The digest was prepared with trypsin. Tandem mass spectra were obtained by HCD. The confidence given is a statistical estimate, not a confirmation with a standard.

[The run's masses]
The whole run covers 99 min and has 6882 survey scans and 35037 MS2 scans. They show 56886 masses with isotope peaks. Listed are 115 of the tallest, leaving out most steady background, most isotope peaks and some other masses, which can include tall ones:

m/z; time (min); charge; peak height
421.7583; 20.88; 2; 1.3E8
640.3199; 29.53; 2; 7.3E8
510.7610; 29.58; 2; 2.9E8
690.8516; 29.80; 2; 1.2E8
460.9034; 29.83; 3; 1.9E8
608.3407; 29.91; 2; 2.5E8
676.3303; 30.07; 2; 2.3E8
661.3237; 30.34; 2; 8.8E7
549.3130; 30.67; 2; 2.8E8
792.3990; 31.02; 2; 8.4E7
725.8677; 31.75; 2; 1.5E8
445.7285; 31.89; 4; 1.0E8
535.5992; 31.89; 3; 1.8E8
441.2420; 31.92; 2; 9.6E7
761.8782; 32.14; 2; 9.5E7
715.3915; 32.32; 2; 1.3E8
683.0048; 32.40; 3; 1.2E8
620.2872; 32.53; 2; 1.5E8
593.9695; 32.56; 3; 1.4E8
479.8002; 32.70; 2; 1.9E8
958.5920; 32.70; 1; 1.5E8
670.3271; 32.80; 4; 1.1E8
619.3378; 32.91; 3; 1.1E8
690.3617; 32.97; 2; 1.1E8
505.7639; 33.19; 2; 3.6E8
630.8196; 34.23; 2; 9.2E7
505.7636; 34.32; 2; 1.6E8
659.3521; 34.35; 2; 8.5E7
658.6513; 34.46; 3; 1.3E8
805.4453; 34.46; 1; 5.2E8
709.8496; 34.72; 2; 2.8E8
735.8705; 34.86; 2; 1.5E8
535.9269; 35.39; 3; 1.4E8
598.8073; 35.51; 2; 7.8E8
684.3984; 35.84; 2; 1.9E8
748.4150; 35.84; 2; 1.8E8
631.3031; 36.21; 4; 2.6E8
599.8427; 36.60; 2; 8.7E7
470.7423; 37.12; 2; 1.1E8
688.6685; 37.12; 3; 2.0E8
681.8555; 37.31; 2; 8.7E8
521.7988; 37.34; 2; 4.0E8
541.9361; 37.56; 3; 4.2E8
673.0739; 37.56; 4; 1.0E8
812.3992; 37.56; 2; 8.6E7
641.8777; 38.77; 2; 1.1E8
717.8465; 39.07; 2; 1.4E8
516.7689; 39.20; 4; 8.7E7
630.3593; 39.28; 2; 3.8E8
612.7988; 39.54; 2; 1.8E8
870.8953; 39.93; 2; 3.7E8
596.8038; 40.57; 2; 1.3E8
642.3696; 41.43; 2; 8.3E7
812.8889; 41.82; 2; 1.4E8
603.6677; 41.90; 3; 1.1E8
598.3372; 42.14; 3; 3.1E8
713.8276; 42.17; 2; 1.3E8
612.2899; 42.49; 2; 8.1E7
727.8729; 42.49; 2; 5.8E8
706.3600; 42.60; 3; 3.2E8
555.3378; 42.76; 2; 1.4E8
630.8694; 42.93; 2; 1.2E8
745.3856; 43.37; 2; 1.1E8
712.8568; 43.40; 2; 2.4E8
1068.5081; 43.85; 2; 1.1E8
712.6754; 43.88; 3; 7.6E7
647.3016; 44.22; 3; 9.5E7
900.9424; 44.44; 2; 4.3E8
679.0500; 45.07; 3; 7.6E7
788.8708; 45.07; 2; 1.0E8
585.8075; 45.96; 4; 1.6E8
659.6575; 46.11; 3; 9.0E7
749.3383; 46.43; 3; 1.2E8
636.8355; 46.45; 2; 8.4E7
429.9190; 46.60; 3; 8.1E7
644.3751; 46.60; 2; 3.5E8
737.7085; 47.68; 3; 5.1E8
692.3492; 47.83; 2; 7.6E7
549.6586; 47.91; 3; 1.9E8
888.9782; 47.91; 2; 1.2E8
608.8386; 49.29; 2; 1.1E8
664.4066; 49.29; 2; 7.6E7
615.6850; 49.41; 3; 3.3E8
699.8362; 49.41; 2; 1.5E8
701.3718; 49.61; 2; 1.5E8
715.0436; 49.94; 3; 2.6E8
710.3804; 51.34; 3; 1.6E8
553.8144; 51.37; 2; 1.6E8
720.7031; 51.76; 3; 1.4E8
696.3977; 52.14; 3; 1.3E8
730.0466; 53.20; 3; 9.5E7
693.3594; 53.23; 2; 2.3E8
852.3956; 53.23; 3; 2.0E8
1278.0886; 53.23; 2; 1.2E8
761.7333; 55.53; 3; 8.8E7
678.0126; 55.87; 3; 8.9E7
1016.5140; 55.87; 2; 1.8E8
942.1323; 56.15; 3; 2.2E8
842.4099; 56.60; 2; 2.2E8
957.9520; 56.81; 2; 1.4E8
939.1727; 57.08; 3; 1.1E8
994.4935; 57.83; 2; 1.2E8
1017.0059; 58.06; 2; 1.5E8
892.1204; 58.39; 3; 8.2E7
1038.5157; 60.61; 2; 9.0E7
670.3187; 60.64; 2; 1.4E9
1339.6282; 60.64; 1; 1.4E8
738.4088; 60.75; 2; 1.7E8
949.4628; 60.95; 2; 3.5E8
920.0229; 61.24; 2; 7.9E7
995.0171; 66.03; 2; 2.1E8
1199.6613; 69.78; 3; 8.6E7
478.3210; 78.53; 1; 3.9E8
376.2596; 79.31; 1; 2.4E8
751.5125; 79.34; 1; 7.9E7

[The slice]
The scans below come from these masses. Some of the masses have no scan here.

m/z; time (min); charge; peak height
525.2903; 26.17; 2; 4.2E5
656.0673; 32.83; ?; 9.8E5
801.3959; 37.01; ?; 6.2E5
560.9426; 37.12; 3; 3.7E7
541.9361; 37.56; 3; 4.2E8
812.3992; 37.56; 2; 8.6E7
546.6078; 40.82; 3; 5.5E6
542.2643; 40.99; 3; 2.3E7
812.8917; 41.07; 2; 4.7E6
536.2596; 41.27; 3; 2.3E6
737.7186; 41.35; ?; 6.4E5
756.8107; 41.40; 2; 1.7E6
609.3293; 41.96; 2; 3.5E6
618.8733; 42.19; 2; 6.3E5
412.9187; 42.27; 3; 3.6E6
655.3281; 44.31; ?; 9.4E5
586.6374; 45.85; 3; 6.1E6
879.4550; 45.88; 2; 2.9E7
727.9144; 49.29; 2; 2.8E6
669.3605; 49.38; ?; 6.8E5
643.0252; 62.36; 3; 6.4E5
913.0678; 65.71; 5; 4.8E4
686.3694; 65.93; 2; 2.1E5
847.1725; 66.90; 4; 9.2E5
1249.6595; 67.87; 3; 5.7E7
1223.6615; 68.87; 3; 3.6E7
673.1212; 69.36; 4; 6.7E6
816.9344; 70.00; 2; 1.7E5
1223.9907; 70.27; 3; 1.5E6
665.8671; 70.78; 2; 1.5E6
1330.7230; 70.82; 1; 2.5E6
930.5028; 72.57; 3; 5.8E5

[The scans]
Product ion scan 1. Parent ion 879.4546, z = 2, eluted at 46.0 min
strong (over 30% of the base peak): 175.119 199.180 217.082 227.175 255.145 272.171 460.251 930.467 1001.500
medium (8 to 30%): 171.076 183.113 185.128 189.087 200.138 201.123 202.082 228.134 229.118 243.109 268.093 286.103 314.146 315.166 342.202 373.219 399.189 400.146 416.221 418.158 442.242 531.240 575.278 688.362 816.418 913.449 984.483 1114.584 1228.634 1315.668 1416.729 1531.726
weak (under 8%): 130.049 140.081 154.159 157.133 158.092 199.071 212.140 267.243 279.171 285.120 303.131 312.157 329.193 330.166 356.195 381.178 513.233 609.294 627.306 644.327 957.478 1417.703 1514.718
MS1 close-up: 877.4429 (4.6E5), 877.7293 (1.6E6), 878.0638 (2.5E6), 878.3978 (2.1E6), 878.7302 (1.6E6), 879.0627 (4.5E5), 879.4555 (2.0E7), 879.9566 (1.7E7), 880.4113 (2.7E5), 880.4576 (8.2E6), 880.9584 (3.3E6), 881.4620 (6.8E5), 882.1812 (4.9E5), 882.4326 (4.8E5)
Fragment matches: 157.133 = internal-IA-CO | 158.092 = y1-NH3 | 171.076 = internal-TS-H2O | 175.119 = y1 | 185.128 = internal-IA | 189.087 = internal-TS | 199.071 = internal-DT-H2O | 199.180 = a2 | 200.138 = internal-NI-CO | 201.123 = internal-LD-CO | 202.082 = internal-SN | 217.082 = internal-DT | 227.175 = b2 | 228.134 = internal-NI | 229.118 = internal-LD | 243.109 = internal-NQ | 255.145 = y2-NH3 | 272.171 = y2 | 285.120 = internal-TSN-H2O | 303.131 = internal-TSN | 312.157 = internal-LDT-H2O | 314.146 = internal-ANQ | 315.166 = internal-SNI | 330.166 = internal-LDT | 342.202 = b3 | 356.195 = y3-NH3 | 373.219 = y3 | 418.158 = internal-DTSN | 442.242 = y4-H2O | 460.251 = y4 | 575.278 = y5 | 644.327 = b6 | 688.362 = y6 | 816.418 = y7 | 930.467 = y8 | 984.483 = y9-NH3 | 1001.500 = y9 | 1114.584 = y10 | 1228.634 = y11 | 1315.668 = y12 | 1514.718 = y14-NH3 | 1531.726 = y14
Candidates, best first:
* LLDTSNIANQLDSTPR: 99%

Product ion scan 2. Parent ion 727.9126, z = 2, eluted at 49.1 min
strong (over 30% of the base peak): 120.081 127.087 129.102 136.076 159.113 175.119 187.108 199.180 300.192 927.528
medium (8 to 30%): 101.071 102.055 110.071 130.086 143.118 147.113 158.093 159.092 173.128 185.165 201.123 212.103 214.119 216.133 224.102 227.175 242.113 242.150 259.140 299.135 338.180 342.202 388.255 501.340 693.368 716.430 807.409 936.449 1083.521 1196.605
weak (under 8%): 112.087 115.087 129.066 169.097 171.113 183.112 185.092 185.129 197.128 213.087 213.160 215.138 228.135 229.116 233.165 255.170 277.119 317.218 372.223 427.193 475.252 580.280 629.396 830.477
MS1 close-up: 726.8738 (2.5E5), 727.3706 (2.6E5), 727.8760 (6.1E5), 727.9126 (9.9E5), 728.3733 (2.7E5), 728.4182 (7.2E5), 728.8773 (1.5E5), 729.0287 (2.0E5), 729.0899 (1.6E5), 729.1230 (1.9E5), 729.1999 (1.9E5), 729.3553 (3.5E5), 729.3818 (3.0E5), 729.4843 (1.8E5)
Fragment matches: 129.102 = y1-H2O | 130.086 = y1-NH3 | 147.113 = y1 | 159.113 = a2 | 169.097 = b2-H2O | 187.108 = b2 | 242.150 = internal-GAL | 299.135 = internal-PNS | 300.192 = b3 | 317.218 = y3 | 342.202 = internal-LLD | 388.255 = y4 | 427.193 = internal-PNSGA | 501.340 = y5 | 629.396 = y7 | 716.430 = y8 | 830.477 = y9 | 927.528 = y10
Candidates, best first:
* SVLLDPNSGALAGLK: 99%

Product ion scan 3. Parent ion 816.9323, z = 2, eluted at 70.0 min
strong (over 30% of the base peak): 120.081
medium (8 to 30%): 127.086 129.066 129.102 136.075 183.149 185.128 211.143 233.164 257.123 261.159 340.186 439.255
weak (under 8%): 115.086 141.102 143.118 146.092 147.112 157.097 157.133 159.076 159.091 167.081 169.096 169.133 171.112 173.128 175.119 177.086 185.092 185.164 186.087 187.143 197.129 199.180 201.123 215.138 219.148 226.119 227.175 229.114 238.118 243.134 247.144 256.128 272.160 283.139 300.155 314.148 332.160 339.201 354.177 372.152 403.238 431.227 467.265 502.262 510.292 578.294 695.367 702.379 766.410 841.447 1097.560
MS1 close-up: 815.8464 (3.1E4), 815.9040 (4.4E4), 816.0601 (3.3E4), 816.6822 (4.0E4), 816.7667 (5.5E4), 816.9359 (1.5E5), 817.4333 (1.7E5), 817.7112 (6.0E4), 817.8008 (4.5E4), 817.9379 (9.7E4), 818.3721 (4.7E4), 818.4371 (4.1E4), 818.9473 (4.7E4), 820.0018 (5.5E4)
Fragment matches: 120.081 = immonium F | 129.066 = b2 | 159.076 = y2-H2O | 177.086 = y2 | 238.118 = internal-APS-H2O | 256.128 = internal-APS | 257.123 = b3 | 272.160 = y3-H2O | 283.139 = internal-GQP | 300.155 = internal-EVA | 314.148 = internal-PSF-H2O | 332.160 = internal-PSF | 339.201 = internal-QPI | 340.186 = internal-PIE | 354.177 = b4 | 431.227 = internal-PSFV | 439.255 = internal-PIEV | 467.265 = b5 | 510.292 = internal-PIEVA | 578.294 = b6-H2O | 695.367 = b7 | 766.410 = b8 | 1097.560 = b11
Candidates, best first:
* AGQPIEVAPSFVFLAS: 80%
* none of these: 20%

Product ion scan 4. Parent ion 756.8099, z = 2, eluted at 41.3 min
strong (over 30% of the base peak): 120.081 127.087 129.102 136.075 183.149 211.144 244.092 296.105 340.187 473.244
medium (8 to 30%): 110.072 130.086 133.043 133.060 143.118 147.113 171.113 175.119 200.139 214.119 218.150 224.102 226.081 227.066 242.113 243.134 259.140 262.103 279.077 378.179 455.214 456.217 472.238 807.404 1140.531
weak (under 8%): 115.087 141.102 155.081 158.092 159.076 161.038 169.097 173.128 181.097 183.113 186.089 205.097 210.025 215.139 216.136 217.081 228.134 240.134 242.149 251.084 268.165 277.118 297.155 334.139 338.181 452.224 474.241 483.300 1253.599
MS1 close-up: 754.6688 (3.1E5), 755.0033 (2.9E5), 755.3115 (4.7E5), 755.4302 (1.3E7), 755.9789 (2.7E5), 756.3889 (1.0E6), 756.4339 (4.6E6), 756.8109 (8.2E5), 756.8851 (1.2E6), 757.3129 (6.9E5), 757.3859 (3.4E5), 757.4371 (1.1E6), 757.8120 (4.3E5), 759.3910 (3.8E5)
Fragment matches: 120.081 = immonium F | 129.102 = y1-H2O | 130.086 = y1-NH3 | 133.043 = a1 | 136.075 = immonium Y | 147.113 = y1 | 200.139 = y2-H2O | 218.150 = y2 | 296.105 = a2 | 378.179 = y3
Candidates, best first:
* C[Carbamidomethyl]YDGSLFEYC[Carbamidomethyl]AK: 90%

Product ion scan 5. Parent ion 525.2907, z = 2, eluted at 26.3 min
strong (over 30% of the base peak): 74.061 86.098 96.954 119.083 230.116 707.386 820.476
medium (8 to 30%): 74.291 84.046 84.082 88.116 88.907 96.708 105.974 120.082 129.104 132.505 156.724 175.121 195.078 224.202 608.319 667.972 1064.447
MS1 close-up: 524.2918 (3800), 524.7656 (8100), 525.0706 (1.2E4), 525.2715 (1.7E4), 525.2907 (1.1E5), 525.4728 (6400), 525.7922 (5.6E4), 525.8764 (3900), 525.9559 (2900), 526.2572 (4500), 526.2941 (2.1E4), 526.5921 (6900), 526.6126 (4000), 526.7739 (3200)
Fragment matches: none made
Candidates, best first: no confident match

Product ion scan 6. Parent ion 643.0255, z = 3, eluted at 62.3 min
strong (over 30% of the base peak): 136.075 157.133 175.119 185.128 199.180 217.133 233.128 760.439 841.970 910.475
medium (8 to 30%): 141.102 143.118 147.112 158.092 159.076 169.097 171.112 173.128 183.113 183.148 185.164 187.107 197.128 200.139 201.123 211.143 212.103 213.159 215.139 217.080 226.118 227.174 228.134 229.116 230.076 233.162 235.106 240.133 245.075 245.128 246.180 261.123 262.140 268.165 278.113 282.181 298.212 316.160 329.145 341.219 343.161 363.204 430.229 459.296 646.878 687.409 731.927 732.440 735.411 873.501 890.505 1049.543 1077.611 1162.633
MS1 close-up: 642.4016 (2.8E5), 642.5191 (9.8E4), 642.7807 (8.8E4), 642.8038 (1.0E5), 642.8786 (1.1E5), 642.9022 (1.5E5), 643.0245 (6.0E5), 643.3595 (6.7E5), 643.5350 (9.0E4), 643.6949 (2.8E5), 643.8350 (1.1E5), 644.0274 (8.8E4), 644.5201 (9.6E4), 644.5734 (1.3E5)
Fragment matches: 136.075 = immonium Y | 158.092 = y1-NH3 | 175.119 = y1 | 217.133 = a2 | 228.134 = internal-GGI | 245.128 = b2 | 278.113 = internal-YGG | 316.160 = y3-NH3 | 341.219 = internal-GGII | 646.878 = y11^2 | 731.927 = y13^2 | 760.439 = y14^2 | 841.970 = y15^2 | 890.505 = y16^2 | 910.475 = y8 | 1049.543 = y9-NH3 | 1162.633 = y10-NH3
Candidates, best first:
* FPYGGIILRPGFIYGTR: 90%

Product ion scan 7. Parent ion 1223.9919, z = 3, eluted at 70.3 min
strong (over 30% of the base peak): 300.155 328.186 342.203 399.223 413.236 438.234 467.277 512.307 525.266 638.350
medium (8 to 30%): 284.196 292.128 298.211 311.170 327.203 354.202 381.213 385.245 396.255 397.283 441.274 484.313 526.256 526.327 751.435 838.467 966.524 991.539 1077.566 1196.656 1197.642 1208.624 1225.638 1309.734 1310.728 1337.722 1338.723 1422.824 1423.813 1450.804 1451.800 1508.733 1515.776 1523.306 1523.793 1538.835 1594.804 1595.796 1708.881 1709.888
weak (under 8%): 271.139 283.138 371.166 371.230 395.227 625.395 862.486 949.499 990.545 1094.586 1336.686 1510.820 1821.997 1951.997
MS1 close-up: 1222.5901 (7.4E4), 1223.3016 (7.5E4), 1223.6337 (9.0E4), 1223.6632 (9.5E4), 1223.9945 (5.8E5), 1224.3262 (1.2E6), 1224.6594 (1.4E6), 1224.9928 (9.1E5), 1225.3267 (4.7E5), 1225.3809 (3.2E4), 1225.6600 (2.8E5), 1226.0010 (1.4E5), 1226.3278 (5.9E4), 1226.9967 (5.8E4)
Fragment matches: 283.138 = internal-PGQ | 292.128 = internal-SGF | 298.211 = internal-LAI | 300.155 = internal-DLA | 311.170 = internal-PVN | 328.186 = b3 | 342.203 = internal-LDL | 371.166 = internal-QNQ | 371.230 = internal-LLSG | 381.213 = y3 | 413.236 = internal-LDLA | 438.234 = y4 | 441.274 = b4 | 484.313 = a5 | 512.307 = b5 | 525.266 = y5 | 625.395 = b6 | 638.350 = y6 | 751.435 = y7 | 838.467 = y8 | 949.499 = y9-NH3 | 966.524 = y9 | 1077.566 = y10-NH3 | 1094.586 = y10 | 1208.624 = y11 | 1336.686 = y12 | 1508.733 = y14 | 1523.306 = y28^2
Candidates, best first:
* VLDLAIPVNRPGQIQSFLLSGN[Deamidated]QNQQSILSGFSK: 55%
* VLDLAIPVN[Deamidated]RPGQIQSFLLSGNQNQQSILSGFSK: 10%
* VLDLAIPVNRPGQIQ[Deamidated]SFLLSGNQNQQSILSGFSK: 10%
* VLDLAIPVNRPGQ[Deamidated]IQSFLLSGNQNQQSILSGFSK: 5%
* none of these: 20%
These differ only in where the modification sits.

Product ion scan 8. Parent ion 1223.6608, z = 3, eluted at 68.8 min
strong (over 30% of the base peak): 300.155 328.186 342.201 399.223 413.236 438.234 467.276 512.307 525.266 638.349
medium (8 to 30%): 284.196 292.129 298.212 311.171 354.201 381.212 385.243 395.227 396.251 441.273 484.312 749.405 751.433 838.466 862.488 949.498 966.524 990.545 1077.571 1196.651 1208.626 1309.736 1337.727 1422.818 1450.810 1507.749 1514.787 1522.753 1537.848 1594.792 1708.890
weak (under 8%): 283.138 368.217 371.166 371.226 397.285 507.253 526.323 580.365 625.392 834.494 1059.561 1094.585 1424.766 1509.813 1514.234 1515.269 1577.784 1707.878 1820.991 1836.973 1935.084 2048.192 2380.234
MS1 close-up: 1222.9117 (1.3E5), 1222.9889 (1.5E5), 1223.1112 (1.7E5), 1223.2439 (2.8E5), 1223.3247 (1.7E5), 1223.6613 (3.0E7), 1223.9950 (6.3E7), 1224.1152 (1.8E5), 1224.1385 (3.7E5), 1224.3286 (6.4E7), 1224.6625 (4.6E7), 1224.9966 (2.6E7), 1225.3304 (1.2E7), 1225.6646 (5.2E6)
Fragment matches: 283.138 = internal-PGQ | 292.129 = internal-SGF | 298.212 = internal-LAI | 300.155 = internal-DLA | 311.171 = internal-PVN | 328.186 = b3 | 342.201 = internal-LDL | 371.166 = internal-QNQ | 371.226 = internal-LLSG | 381.212 = y3 | 413.236 = internal-LDLA | 438.234 = y4 | 441.273 = b4 | 467.276 = internal-PVNR | 484.312 = a5 | 507.253 = y5-H2O | 512.307 = b5 | 525.266 = y5 | 625.392 = b6 | 638.349 = y6 | 751.433 = y7 | 838.466 = y8 | 949.498 = y9-NH3 | 966.524 = y9 | 1094.585 = y10 | 1208.626 = y11 | 1507.749 = y14 | 1594.792 = y15 | 1707.878 = y16
Candidates, best first:
* VLDLAIPVNRPGQIQSFLLSGNQNQQSILSGFSK: 50%
* VLDLAIPVNRPGQLQSFLLSGNQNQQSILSGFSK: 50%
These differ only by I and L, which have the same mass.

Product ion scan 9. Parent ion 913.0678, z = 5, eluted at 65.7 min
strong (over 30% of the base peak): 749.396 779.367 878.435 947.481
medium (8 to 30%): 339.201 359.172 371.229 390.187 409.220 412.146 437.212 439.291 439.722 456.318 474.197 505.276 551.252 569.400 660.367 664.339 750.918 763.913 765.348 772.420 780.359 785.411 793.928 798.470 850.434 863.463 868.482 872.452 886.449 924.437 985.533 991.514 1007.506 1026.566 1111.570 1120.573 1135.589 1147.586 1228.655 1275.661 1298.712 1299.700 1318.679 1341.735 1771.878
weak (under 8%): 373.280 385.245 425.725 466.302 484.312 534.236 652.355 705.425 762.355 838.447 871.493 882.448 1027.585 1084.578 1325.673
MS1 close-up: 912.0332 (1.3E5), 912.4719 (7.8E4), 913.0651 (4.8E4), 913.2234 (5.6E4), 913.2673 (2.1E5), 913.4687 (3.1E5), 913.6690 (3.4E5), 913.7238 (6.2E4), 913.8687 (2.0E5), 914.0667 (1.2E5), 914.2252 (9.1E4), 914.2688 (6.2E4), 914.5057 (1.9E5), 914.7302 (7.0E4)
Fragment matches: none made
Candidates, best first: not identified

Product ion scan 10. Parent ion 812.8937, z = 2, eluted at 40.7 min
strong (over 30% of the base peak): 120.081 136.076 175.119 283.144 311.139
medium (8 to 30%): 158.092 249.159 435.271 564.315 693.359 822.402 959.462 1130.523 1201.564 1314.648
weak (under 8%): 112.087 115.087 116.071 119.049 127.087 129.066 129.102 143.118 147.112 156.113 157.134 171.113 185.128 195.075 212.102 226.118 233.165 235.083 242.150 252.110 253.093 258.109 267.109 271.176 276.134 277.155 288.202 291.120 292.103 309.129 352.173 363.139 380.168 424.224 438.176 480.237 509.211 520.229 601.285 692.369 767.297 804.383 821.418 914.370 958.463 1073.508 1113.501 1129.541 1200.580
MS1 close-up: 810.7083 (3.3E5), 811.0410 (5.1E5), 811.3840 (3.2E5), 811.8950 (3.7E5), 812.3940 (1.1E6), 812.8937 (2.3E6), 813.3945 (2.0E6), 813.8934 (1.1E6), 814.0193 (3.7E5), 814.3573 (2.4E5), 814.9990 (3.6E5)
Fragment matches: 112.087 = immonium R-NH3 | 120.081 = immonium F | 129.066 = internal-AG | 136.076 = immonium Y | 157.134 = internal-LA-CO | 158.092 = y1-NH3 | 175.119 = y1 | 185.128 = internal-LA | 242.150 = internal-LAG | 249.159 = internal-YL-CO | 252.110 = internal-NH | 267.109 = internal-HE | 271.176 = y2-NH3 | 277.155 = internal-YL | 283.144 = a2 | 288.202 = y2 | 309.129 = internal-GNH | 311.139 = b2 | 380.168 = internal-AGNH | 424.224 = b3 | 435.271 = y3 | 438.176 = internal-GNHE | 480.237 = y7^2 | 564.315 = y4 | 601.285 = y10^2 | 693.359 = y5 | 804.383 = p-NH3^2 | 822.402 = y6 | 959.462 = y7 | 1073.508 = y8 | 1113.501 = y9-NH3 | 1130.523 = y9 | 1201.564 = y10 | 1314.648 = y11
Candidates, best first:
* FYLAGNHEQ[Deamidated]EFLR: 95%

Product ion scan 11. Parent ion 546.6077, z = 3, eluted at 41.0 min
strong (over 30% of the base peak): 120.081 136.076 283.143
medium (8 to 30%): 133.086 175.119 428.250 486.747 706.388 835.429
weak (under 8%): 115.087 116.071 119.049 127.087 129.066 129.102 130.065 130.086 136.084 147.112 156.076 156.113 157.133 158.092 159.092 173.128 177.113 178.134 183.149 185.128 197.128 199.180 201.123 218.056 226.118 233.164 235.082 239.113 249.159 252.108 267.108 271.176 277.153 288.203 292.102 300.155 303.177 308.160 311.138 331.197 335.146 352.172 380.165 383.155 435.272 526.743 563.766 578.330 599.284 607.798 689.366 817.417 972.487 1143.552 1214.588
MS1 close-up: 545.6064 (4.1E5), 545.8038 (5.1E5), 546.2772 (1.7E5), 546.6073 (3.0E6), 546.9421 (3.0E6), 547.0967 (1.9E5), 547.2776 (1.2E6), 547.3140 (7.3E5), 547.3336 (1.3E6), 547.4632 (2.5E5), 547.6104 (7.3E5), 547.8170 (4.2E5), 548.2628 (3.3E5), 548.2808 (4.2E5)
Compared with scan 10, this peptide measures about 13.03 Da heavier. The peaks in common include that scan's b2, y1, y2 and y3. Shifted by that mass, divided by the ion's charge: that scan's y5 to 706.388, y6 to 835.429, y7 to 972.487, y7^2 to 486.747, y9 to 1143.552.
Fragment matches: 120.081 = immonium F | 129.066 = internal-AG | 136.076 = immonium Y | 157.133 = internal-LA-CO | 158.092 = y1-NH3 | 175.119 = y1 | 185.128 = internal-LA | 239.113 = internal-HE-CO | 249.159 = internal-YL-CO | 252.108 = internal-NH | 267.108 = internal-HE | 271.176 = y2-NH3 | 277.153 = internal-YL | 283.143 = a2 | 288.203 = y2 | 311.138 = b2 | 380.165 = internal-AGNH | 435.272 = y3 | 486.747 = y7^2 | 563.766 = y9-NH3^2 | 578.330 = y4 | 599.284 = y10-NH3^2 | 607.798 = y10^2 | 689.366 = y5-NH3 | 706.388 = y5 | 817.417 = y6-H2O | 835.429 = y6 | 972.487 = y7 | 1143.552 = y9 | 1214.588 = y10
Candidates, best first:
* FYLAGNHEQE[Methyl]FLR: 90%

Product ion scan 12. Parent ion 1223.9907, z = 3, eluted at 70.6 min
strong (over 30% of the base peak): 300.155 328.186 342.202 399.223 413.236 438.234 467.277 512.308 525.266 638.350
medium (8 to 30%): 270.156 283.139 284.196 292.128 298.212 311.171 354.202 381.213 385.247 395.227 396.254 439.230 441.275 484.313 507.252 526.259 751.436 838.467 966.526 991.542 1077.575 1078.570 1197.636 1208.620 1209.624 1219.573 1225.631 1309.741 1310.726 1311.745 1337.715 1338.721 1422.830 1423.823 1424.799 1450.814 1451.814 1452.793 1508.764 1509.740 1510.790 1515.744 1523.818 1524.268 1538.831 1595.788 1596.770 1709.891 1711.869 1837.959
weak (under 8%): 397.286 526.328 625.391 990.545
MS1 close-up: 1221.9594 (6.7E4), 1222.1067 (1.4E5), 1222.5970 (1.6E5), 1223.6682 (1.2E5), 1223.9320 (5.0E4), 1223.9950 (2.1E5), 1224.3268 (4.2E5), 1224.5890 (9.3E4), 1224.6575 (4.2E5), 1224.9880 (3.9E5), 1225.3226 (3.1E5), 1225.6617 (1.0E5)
Fragment matches: 283.139 = internal-PGQ | 292.128 = internal-SGF | 298.212 = internal-LAI | 300.155 = internal-DLA | 311.171 = internal-PVN | 328.186 = b3 | 342.202 = internal-LDL | 381.213 = y3 | 413.236 = internal-LDLA | 438.234 = y4 | 441.275 = b4 | 484.313 = a5 | 507.252 = y5-H2O | 512.308 = b5 | 525.266 = y5 | 625.391 = b6 | 638.350 = y6 | 751.436 = y7 | 838.467 = y8 | 966.526 = y9
Candidates, best first:
* VLDLAIPVNRPGQIQSFLLSGNQN[Deamidated]QQSILSGFSK: 20%
* VLDLAIPVNRPGQLQSFLLSGNQN[Deamidated]QQSILSGFSK: 20%
* VLDLAIPVNRPGQIQSFLLSGN[Deamidated]QNQQSILSGFSK: 20%
* VLDLAIPVNRPGQIQSFLLSGNQ[Deamidated]NQQSILSGFSK: 10%
* none of these: 30%

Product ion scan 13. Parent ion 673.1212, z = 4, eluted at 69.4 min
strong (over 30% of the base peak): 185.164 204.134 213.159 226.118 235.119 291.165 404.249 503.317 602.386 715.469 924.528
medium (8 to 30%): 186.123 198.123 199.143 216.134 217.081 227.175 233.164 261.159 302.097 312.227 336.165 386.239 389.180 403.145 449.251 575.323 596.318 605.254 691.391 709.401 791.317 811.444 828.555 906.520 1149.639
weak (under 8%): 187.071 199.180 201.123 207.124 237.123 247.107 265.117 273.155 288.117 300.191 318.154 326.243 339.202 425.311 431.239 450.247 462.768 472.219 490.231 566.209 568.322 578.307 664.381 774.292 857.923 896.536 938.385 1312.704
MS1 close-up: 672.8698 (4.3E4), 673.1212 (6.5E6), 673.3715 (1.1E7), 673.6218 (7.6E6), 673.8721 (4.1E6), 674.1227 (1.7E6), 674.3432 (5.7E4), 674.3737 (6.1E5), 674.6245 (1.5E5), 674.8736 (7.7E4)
Fragment matches: 185.164 = internal-LV-CO | 186.123 = y2-H2O | 187.071 = internal-DA | 198.123 = b2-H2O | 199.143 = internal-VV | 199.180 = internal-IL-CO | 201.123 = internal-LS | 204.134 = y2 | 207.124 = internal-PH-CO | 213.159 = internal-LV | 216.134 = b2 | 217.081 = internal-TD | 226.118 = internal-PQ | 227.175 = internal-IL | 233.164 = internal-LF-CO | 235.119 = internal-PH | 237.123 = internal-YT-CO | 247.107 = internal-YT-H2O | 261.159 = internal-LF | 265.117 = internal-YT | 273.155 = y3-H2O | 288.117 = internal-TDA | 291.165 = y3 | 300.191 = internal-VLS | 302.097 = internal-DAD | 312.227 = internal-LVV | 318.154 = internal-PHT-H2O | 326.243 = internal-ILV | 336.165 = internal-PHT | 339.202 = internal-LPQ | 386.239 = y4-H2O | 389.180 = internal-PQY | 403.145 = internal-TDAD | 404.249 = y4 | 425.311 = internal-ILVV | 449.251 = internal-PHTL | 450.247 = b4 | 462.768 = b8^2 | 490.231 = internal-PQYT | 503.317 = y5 | 575.323 = b10^2 | 596.318 = internal-PHTLF | 602.386 = y6 | 605.254 = internal-PQYTD | 664.381 = b6 | 709.401 = internal-PHTLFL | 715.469 = y7 | 811.444 = b7 | 828.555 = y8 | 857.923 = b15^2 | 896.536 = a8 | 906.520 = b8-H2O | 924.528 = b8 | 1149.639 = b10 | 1312.704 = b11
Candidates, best first:
* SKPHTLFLPQYTDADFILVVLSGK: 50%
* SKPHTIFLPQYTDADFILVVLSGK: 50%
These differ only by I and L, which have the same mass.

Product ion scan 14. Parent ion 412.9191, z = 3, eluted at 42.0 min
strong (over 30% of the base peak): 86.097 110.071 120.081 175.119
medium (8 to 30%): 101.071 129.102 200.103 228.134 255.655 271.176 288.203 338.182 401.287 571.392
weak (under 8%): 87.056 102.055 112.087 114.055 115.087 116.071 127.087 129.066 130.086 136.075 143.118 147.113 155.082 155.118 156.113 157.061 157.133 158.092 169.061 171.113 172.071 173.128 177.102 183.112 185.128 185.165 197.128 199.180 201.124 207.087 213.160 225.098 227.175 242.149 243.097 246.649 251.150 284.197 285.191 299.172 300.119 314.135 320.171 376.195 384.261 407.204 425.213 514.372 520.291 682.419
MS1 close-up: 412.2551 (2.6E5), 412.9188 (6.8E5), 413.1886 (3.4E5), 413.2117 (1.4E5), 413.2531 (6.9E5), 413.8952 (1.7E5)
Fragment matches: 86.097 = immonium L/I | 101.071 = immonium Q | 110.071 = immonium H | 112.087 = immonium R-NH3 | 143.118 = internal-GL-CO | 158.092 = y1-NH3 | 171.113 = internal-GL | 173.128 = a2 | 175.119 = y1 | 183.112 = b2-H2O | 199.180 = internal-LL-CO | 201.124 = b2 | 207.087 = internal-HS-H2O | 225.098 = internal-HS | 227.175 = internal-LL | 242.149 = internal-LQ | 251.150 = internal-LH | 271.176 = y2-NH3 | 284.197 = internal-GLL | 288.203 = y2 | 299.172 = internal-LQG | 320.171 = b3-H2O | 338.182 = b3 | 384.261 = y3-NH3 | 401.287 = y3 | 407.204 = b4-H2O | 425.213 = b4 | 514.372 = y4 | 520.291 = b5-H2O | 571.392 = y5 | 682.419 = y6-NH3
Candidates, best first:
* SLHSLQGLLLR: 99%

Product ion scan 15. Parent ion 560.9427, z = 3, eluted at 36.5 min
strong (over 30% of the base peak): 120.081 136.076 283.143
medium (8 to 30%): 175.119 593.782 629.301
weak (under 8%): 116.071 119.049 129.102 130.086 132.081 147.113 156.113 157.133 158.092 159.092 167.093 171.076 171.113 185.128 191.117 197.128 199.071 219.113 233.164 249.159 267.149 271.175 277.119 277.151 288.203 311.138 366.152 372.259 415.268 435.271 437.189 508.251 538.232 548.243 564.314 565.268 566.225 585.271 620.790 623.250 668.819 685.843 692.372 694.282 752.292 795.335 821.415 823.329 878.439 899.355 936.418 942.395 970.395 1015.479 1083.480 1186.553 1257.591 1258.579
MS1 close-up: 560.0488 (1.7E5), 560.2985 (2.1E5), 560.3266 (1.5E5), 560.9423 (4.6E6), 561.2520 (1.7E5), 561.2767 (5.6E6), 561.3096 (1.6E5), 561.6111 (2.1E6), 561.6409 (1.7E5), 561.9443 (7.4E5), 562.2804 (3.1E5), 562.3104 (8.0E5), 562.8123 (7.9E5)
Compared with scan 11, this peptide measures about 43.00 Da heavier. Shared peaks include that scan's b2, y1, y2 and y3. Moved by the same mass, divided by the ion's charge: that scan's y7^2 to 508.251, y9 to 1186.553, y10 to 1257.591, y10^2 to 629.301.
Fragment matches: 120.081 = immonium F | 136.076 = immonium Y | 157.133 = internal-LA-CO | 158.092 = y1-NH3 | 175.119 = y1 | 185.128 = internal-LA | 271.175 = y2-NH3 | 277.119 = internal-EF | 283.143 = a2 | 288.203 = y2 | 311.138 = b2 | 366.152 = internal-GNH[Carbamidomethyl] | 435.271 = y3 | 437.189 = internal-AGNH[Carbamidomethyl] | 508.251 = y7^2 | 564.314 = y4 | 565.268 = y8^2 | 585.271 = y9-NH3^2 | 593.782 = y9^2 | 620.790 = y10-NH3^2 | 629.301 = y10^2 | 685.843 = y11^2 | 692.372 = y5 | 821.415 = y6 | 1186.553 = y9 | 1257.591 = y10
Candidates, best first:
* FYLAGNH[Carbamidomethyl]EQEFLR: 65%
* FYLAGNHE[Carbamidomethyl]QEFLR: 10%
* none of these: 25%
These differ only in where the modification sits.

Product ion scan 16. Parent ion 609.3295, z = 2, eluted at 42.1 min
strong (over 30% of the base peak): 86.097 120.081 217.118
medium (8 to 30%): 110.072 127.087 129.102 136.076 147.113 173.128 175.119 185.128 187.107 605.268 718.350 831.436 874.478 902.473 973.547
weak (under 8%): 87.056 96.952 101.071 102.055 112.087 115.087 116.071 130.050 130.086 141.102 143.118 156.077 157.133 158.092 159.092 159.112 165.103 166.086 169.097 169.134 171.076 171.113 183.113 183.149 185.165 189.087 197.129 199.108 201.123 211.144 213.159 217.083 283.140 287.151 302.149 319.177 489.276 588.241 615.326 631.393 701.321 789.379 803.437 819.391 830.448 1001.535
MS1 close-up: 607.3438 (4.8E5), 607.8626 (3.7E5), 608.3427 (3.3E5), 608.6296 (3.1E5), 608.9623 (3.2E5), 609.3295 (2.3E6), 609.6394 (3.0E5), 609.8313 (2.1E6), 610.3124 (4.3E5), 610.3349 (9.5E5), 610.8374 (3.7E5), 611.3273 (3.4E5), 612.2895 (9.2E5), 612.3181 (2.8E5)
Fragment matches: 86.097 = immonium L/I | 102.055 = y1-H2O | 112.087 = immonium R-NH3 | 120.081 = immonium F | 143.118 = internal-AV-CO | 157.133 = internal-IA-CO | 169.134 = internal-VP-CO | 171.113 = internal-AV | 185.128 = internal-IA | 197.129 = internal-VP | 199.108 = y2-H2O | 217.118 = y2 | 287.151 = b2-NH3 | 588.241 = b5-NH3 | 605.268 = b5 | 701.321 = b6-NH3 | 718.350 = b6 | 803.437 = a7 | 831.436 = b7 | 874.478 = a8 | 902.473 = b8 | 973.547 = a9 | 1001.535 = b9
Candidates, best first:
* FREGDIIAVPT: 85%
* FREGDLIAVPT: 15%
These differ only by I and L, which have the same mass.

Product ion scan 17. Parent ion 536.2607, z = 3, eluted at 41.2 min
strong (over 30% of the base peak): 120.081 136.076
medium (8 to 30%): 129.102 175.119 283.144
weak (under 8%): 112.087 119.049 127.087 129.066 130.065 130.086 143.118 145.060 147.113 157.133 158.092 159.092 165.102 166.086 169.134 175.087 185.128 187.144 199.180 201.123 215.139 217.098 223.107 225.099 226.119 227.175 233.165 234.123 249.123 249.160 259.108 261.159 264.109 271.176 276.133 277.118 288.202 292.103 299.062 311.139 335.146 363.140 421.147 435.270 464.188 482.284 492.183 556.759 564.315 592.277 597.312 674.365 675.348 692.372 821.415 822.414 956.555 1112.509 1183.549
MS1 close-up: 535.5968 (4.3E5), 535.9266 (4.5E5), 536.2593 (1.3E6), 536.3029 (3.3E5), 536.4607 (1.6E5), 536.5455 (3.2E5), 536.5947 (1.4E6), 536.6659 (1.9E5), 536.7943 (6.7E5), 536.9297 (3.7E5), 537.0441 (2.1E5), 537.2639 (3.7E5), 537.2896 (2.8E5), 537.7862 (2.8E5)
Compared with scan 10, the neutral mass is about 18.01 Da lighter. The peaks in common include that scan's b2, y1, y2, y3 and y4. Moved by the same mass, divided by the ion's charge: scan 10's y9 to 1112.509, y10 to 1183.549, y10^2 to 592.277.
Fragment matches: 112.087 = immonium R-NH3 | 120.081 = immonium F | 129.066 = internal-AG | 136.076 = immonium Y | 157.133 = internal-LA-CO | 158.092 = y1-NH3 | 175.119 = y1 | 185.128 = internal-LA | 233.165 = internal-FL-CO | 249.123 = internal-EF-CO | 259.108 = internal-EF-H2O | 261.159 = internal-FL | 271.176 = y2-NH3 | 277.118 = internal-EF | 283.144 = a2 | 288.202 = y2 | 292.103 = internal-GN[Ammonia-loss]H | 311.139 = b2 | 363.140 = internal-AGN[Ammonia-loss]H | 421.147 = internal-GN[Ammonia-loss]HE | 435.270 = y3 | 492.183 = internal-N[Ammonia-loss]HEQ | 556.759 = y9^2 | 564.315 = y4 | 592.277 = y10^2 | 674.365 = y5-H2O | 675.348 = y5-NH3 | 692.372 = y5 | 821.415 = y6 | 822.414 = y6 M+1 | 1112.509 = y9 | 1183.549 = y10
Candidates, best first:
* FYLAGN[Ammonia-loss]HEQEFLR: 70%
* none of these: 30%

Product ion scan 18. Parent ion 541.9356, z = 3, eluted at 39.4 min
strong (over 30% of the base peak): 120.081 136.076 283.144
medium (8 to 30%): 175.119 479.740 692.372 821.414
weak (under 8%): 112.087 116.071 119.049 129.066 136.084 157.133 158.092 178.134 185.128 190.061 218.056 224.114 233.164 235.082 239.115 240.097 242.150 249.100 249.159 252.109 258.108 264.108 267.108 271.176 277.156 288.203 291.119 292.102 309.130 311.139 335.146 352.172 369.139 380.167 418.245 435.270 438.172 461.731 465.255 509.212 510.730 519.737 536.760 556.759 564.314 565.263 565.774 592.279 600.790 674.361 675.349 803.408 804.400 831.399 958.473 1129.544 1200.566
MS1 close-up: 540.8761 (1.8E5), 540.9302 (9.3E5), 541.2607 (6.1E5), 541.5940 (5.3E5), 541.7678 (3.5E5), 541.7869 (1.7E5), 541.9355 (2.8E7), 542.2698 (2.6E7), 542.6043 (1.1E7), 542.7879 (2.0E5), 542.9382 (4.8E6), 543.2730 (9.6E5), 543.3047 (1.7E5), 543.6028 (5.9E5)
Compared with scan 10, this peptide measures about 0.99 Da lighter. Recurring here: scan 10's b2, y1, y2, y3 and y4. Moved by the same mass, divided by the ion's charge: scan 10's y5 to 692.372, y6 to 821.414, y7 to 958.473, y7^2 to 479.740, y9 to 1129.544.
Fragment matches: 112.087 = immonium R-NH3 | 120.081 = immonium F | 129.066 = internal-AG | 136.076 = immonium Y | 157.133 = internal-LA-CO | 158.092 = y1-NH3 | 175.119 = y1 | 185.128 = internal-LA | 224.114 = internal-NH-CO | 239.115 = internal-HE-CO | 240.097 = internal-EQ-H2O | 242.150 = internal-LAG | 249.100 = internal-HE-H2O | 249.159 = internal-YL-CO | 252.109 = internal-NH | 258.108 = internal-EQ | 267.108 = internal-HE | 271.176 = y2-NH3 | 277.156 = internal-YL | 283.144 = a2 | 288.203 = y2 | 309.130 = internal-GNH | 311.139 = b2 | 380.167 = internal-AGNH | 418.245 = y3-NH3 | 435.270 = y3 | 438.172 = internal-GNHE | 479.740 = y7^2 | 509.212 = internal-NHEQ | 536.760 = y8^2 | 556.759 = y9-NH3^2 | 564.314 = y4 | 592.279 = y10-NH3^2 | 600.790 = y10^2 | 674.361 = y5-H2O | 675.349 = y5-NH3 | 692.372 = y5 | 803.408 = y6-H2O | 821.414 = y6 | 958.473 = y7 | 1129.544 = y9 | 1200.566 = y10
Candidates, best first:
* FYLAGNHEQEFLR: 99%

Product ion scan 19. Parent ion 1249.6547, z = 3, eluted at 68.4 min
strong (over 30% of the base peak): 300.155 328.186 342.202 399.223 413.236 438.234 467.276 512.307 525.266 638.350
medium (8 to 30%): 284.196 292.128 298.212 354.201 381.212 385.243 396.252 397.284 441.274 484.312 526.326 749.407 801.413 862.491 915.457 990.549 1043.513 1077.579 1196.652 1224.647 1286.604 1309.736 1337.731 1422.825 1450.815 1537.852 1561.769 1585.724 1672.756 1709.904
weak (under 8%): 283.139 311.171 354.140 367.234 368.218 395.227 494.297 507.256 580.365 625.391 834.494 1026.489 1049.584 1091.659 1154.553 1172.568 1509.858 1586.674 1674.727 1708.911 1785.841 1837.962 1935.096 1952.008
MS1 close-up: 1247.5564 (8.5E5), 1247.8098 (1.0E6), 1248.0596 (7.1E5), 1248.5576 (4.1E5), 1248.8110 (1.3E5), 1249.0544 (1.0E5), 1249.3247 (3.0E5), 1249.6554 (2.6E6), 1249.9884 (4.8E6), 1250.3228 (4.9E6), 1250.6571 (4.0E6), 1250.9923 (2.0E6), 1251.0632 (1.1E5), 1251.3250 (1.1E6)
Fragment matches: 283.139 = internal-PGQ | 292.128 = internal-SGF | 298.212 = internal-LAI | 300.155 = internal-DLA | 311.171 = internal-PVN | 328.186 = b3 | 342.202 = internal-LDL | 381.212 = y3 | 413.236 = internal-LDLA | 438.234 = y4 | 441.274 = b4 | 484.312 = a5 | 494.297 = b5-H2O | 507.256 = y5-H2O | 512.307 = b5 | 525.266 = y5 | 625.391 = b6 | 638.350 = y6 | 801.413 = y7 | 915.457 = y8 | 1026.489 = y9-NH3 | 1043.513 = y9 | 1091.659 = b10 | 1154.553 = y10-H2O | 1286.604 = y11 | 1585.724 = y14 | 1672.756 = y15 | 1785.841 = y16
Candidates, best first:
* VLDLAIPVNRPGQLQSFLLSGNQNQ[Deamidated]QNYLSGFSK: 55%
* VLDLAIPVNRPGQLQSFLLSGNQN[Deamidated]QQNYLSGFSK: 35%
These differ only in where the modification sits.

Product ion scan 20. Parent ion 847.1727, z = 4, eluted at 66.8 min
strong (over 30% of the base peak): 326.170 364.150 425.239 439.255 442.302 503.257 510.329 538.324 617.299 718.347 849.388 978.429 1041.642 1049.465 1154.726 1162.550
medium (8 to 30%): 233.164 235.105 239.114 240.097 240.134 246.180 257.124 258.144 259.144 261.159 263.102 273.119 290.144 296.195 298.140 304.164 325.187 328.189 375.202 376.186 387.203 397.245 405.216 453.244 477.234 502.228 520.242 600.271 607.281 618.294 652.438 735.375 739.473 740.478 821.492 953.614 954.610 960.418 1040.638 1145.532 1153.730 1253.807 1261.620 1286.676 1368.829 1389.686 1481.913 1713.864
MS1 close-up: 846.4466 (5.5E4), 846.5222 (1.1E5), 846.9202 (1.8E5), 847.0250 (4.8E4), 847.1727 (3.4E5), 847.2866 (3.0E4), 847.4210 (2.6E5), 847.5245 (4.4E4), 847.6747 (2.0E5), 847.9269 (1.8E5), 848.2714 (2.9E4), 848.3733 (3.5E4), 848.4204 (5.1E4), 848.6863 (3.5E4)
Fragment matches: 240.134 = internal-GVT-H2O | 258.144 = internal-GVT | 273.119 = y2-NH3 | 290.144 = y2 | 304.164 = b3 | 325.187 = internal-INP | 364.150 = internal-TDF | 375.202 = internal-FIN | 376.186 = internal-DFI | 387.203 = b4-H2O | 405.216 = b4 | 453.244 = internal-PVQQ | 477.234 = internal-TDFI | 502.228 = b5-H2O | 503.257 = y5 | 520.242 = b5 | 600.271 = y6-NH3 | 617.299 = y6 | 718.347 = y7 | 849.388 = y8 | 960.418 = y9-H2O | 978.429 = y9 | 1049.465 = y10 | 1145.532 = y11-NH3 | 1162.550 = y11 | 1261.620 = y12 | 1389.686 = y13 | 1713.864 = y16
Candidates, best first:
* FGVTDFINPK[Formyl]DH[Oxidation]EKPVQQVIAEMTNGGVDR: 25%
* FGVTDFINP[Oxidation]K[Formyl]DHEKPVQQVIAEMTNGGVDR: 10%
* none of these: 65%
These differ only in where the modification sits.

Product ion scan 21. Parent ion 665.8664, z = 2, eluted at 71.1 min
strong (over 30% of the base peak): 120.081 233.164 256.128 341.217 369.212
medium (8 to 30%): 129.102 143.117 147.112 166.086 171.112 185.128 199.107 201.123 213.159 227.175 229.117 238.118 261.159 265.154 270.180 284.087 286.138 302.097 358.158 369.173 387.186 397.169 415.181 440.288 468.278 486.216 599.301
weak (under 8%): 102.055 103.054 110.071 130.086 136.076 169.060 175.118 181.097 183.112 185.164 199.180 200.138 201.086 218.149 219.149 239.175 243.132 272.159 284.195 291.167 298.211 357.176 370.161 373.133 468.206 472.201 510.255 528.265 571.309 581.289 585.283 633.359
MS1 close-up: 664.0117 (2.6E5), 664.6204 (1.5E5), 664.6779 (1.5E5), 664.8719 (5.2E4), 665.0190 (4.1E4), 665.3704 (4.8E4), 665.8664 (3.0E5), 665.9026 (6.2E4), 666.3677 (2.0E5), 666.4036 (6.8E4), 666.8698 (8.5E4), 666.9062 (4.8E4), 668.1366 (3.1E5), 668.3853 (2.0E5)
Fragment matches: 102.055 = a1 | 120.081 = immonium F | 166.086 = y1 | 169.060 = b2-H2O | 238.118 = internal-PTG-H2O | 256.128 = internal-PTG | 265.154 = y2 | 270.180 = internal-GIV | 272.159 = internal-TGI | 284.087 = b3-H2O | 284.195 = internal-IAV | 286.138 = internal-GDI | 298.211 = internal-IIA | 302.097 = b3 | 369.212 = internal-AVPT | 387.186 = a4 | 397.169 = b4-H2O | 415.181 = b4 | 468.278 = internal-PTGIV | 510.255 = b5-H2O | 528.265 = b5 | 571.309 = a6 | 581.289 = b6-H2O | 599.301 = b6 | 633.359 = y6
Candidates, best first:
* EGDIIAVPTGIVF: 99%

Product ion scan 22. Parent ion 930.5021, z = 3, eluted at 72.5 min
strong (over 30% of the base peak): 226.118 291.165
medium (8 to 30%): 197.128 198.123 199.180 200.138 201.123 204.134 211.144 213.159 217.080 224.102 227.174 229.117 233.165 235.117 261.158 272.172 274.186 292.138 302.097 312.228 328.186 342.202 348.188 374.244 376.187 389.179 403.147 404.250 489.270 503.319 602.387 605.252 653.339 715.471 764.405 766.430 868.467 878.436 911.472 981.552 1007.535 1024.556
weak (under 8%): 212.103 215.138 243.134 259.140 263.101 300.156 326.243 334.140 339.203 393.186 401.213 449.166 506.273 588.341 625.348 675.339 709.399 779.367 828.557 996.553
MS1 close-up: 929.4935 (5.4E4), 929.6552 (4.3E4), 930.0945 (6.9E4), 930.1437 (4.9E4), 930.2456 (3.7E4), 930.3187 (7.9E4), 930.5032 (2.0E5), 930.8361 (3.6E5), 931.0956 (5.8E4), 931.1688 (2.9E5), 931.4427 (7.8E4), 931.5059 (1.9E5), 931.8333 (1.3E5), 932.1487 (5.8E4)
Fragment matches: 204.134 = y2 | 291.165 = y3 | 302.097 = internal-DAD | 312.228 = internal-LVV | 326.243 = internal-ILV | 334.140 = internal-ADF | 339.203 = internal-LPQ | 374.244 = internal-LFL | 376.187 = internal-DFI | 389.179 = internal-PQY | 403.147 = internal-TDAD | 404.250 = y4 | 449.166 = internal-DADF | 489.270 = internal-DFIL | 503.319 = y5 | 602.387 = y6 | 605.252 = internal-PQYTD | 709.399 = internal-PHTLFL | 715.471 = y7 | 828.557 = y8 | 911.472 = b7 | 996.553 = a8 | 1024.556 = b8
Candidates, best first:
* SK[Succinyl]PHTLFLPQYTDADFILVVLSGK: 20%
* SK[Succinyl]PHTIFLPQYTDADFILVVLSGK: 20%
* none of these: 60%
These differ only by I and L, which have the same mass.

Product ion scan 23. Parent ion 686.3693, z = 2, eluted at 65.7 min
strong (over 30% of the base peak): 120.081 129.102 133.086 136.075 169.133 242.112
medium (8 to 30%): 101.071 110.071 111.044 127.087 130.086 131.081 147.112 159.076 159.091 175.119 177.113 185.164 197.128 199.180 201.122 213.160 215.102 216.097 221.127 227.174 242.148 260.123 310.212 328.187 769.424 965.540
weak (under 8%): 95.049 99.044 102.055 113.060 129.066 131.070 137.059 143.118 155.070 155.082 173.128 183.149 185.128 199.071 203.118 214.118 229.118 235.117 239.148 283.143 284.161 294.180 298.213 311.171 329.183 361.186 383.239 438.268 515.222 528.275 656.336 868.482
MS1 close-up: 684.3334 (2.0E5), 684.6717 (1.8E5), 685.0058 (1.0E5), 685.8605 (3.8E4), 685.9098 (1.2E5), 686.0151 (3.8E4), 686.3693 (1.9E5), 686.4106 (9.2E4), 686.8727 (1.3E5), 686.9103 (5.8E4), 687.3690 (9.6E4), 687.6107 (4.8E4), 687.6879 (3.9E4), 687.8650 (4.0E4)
Fragment matches: 101.071 = immonium Q | 120.081 = immonium F | 129.102 = y1-H2O | 130.086 = y1-NH3 | 131.081 = a2 | 147.112 = y1 | 159.076 = b2 | 242.112 = b3-H2O | 260.123 = b3 | 294.180 = y2 | 310.212 = internal-PVL | 311.171 = internal-LQS-H2O | 329.183 = internal-LQS | 438.268 = internal-PVLQ | 528.275 = y4 | 656.336 = y5 | 769.424 = y6 | 868.482 = y7 | 965.540 = y8
Candidates, best first:
* SATFPVLQSFFK: 99%

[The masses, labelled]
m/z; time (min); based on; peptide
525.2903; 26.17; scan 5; unknown
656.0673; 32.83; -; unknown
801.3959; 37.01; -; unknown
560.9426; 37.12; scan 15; FYLAGNH[Carbamidomethyl]EQEFLR (uncertain)
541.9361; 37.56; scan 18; FYLAGNHEQEFLR
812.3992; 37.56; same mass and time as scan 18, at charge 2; FYLAGNHEQEFLR
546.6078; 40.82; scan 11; FYLAGNHEQE[Methyl]FLR
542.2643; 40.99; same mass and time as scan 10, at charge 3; FYLAGNHEQ[Deamidated]EFLR
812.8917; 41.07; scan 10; FYLAGNHEQ[Deamidated]EFLR
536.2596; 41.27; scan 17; FYLAGN[Ammonia-loss]HEQEFLR (uncertain)
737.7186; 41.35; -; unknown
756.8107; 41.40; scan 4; C[Carbamidomethyl]YDGSLFEYC[Carbamidomethyl]AK
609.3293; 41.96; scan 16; FREGDIIAVPT
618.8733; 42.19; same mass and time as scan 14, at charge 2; SLHSLQGLLLR
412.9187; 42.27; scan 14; SLHSLQGLLLR
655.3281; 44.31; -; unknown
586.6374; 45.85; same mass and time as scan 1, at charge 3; LLDTSNIANQLDSTPR
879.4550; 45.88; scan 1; LLDTSNIANQLDSTPR
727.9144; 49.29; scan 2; SVLLDPNSGALAGLK
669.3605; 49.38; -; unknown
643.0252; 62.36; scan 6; FPYGGIILRPGFIYGTR
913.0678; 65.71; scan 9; unknown
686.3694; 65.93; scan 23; SATFPVLQSFFK
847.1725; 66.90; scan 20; FGVTDFINPK[Formyl]DH[Oxidation]EKPVQQVIAEMTNGGVDR (only a guess)
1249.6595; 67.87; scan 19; VLDLAIPVNRPGQLQSFLLSGNQNQ[Deamidated]QNYLSGFSK (site uncertain)
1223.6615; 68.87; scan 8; VLDLAIPVNRPGQIQSFLLSGNQNQQSILSGFSK (I or L uncertain)
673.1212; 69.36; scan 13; SKPHTLFLPQYTDADFILVVLSGK (I or L uncertain)
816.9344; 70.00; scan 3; AGQPIEVAPSFVFLAS (uncertain)
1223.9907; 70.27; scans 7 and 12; VLDLAIPVNRPGQIQSFLLSGN[Deamidated]QNQQSILSGFSK (site uncertain)
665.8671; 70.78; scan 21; EGDIIAVPTGIVF
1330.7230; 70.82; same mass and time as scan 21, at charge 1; EGDIIAVPTGIVF
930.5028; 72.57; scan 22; SK[Succinyl]PHTLFLPQYTDADFILVVLSGK (only a guess)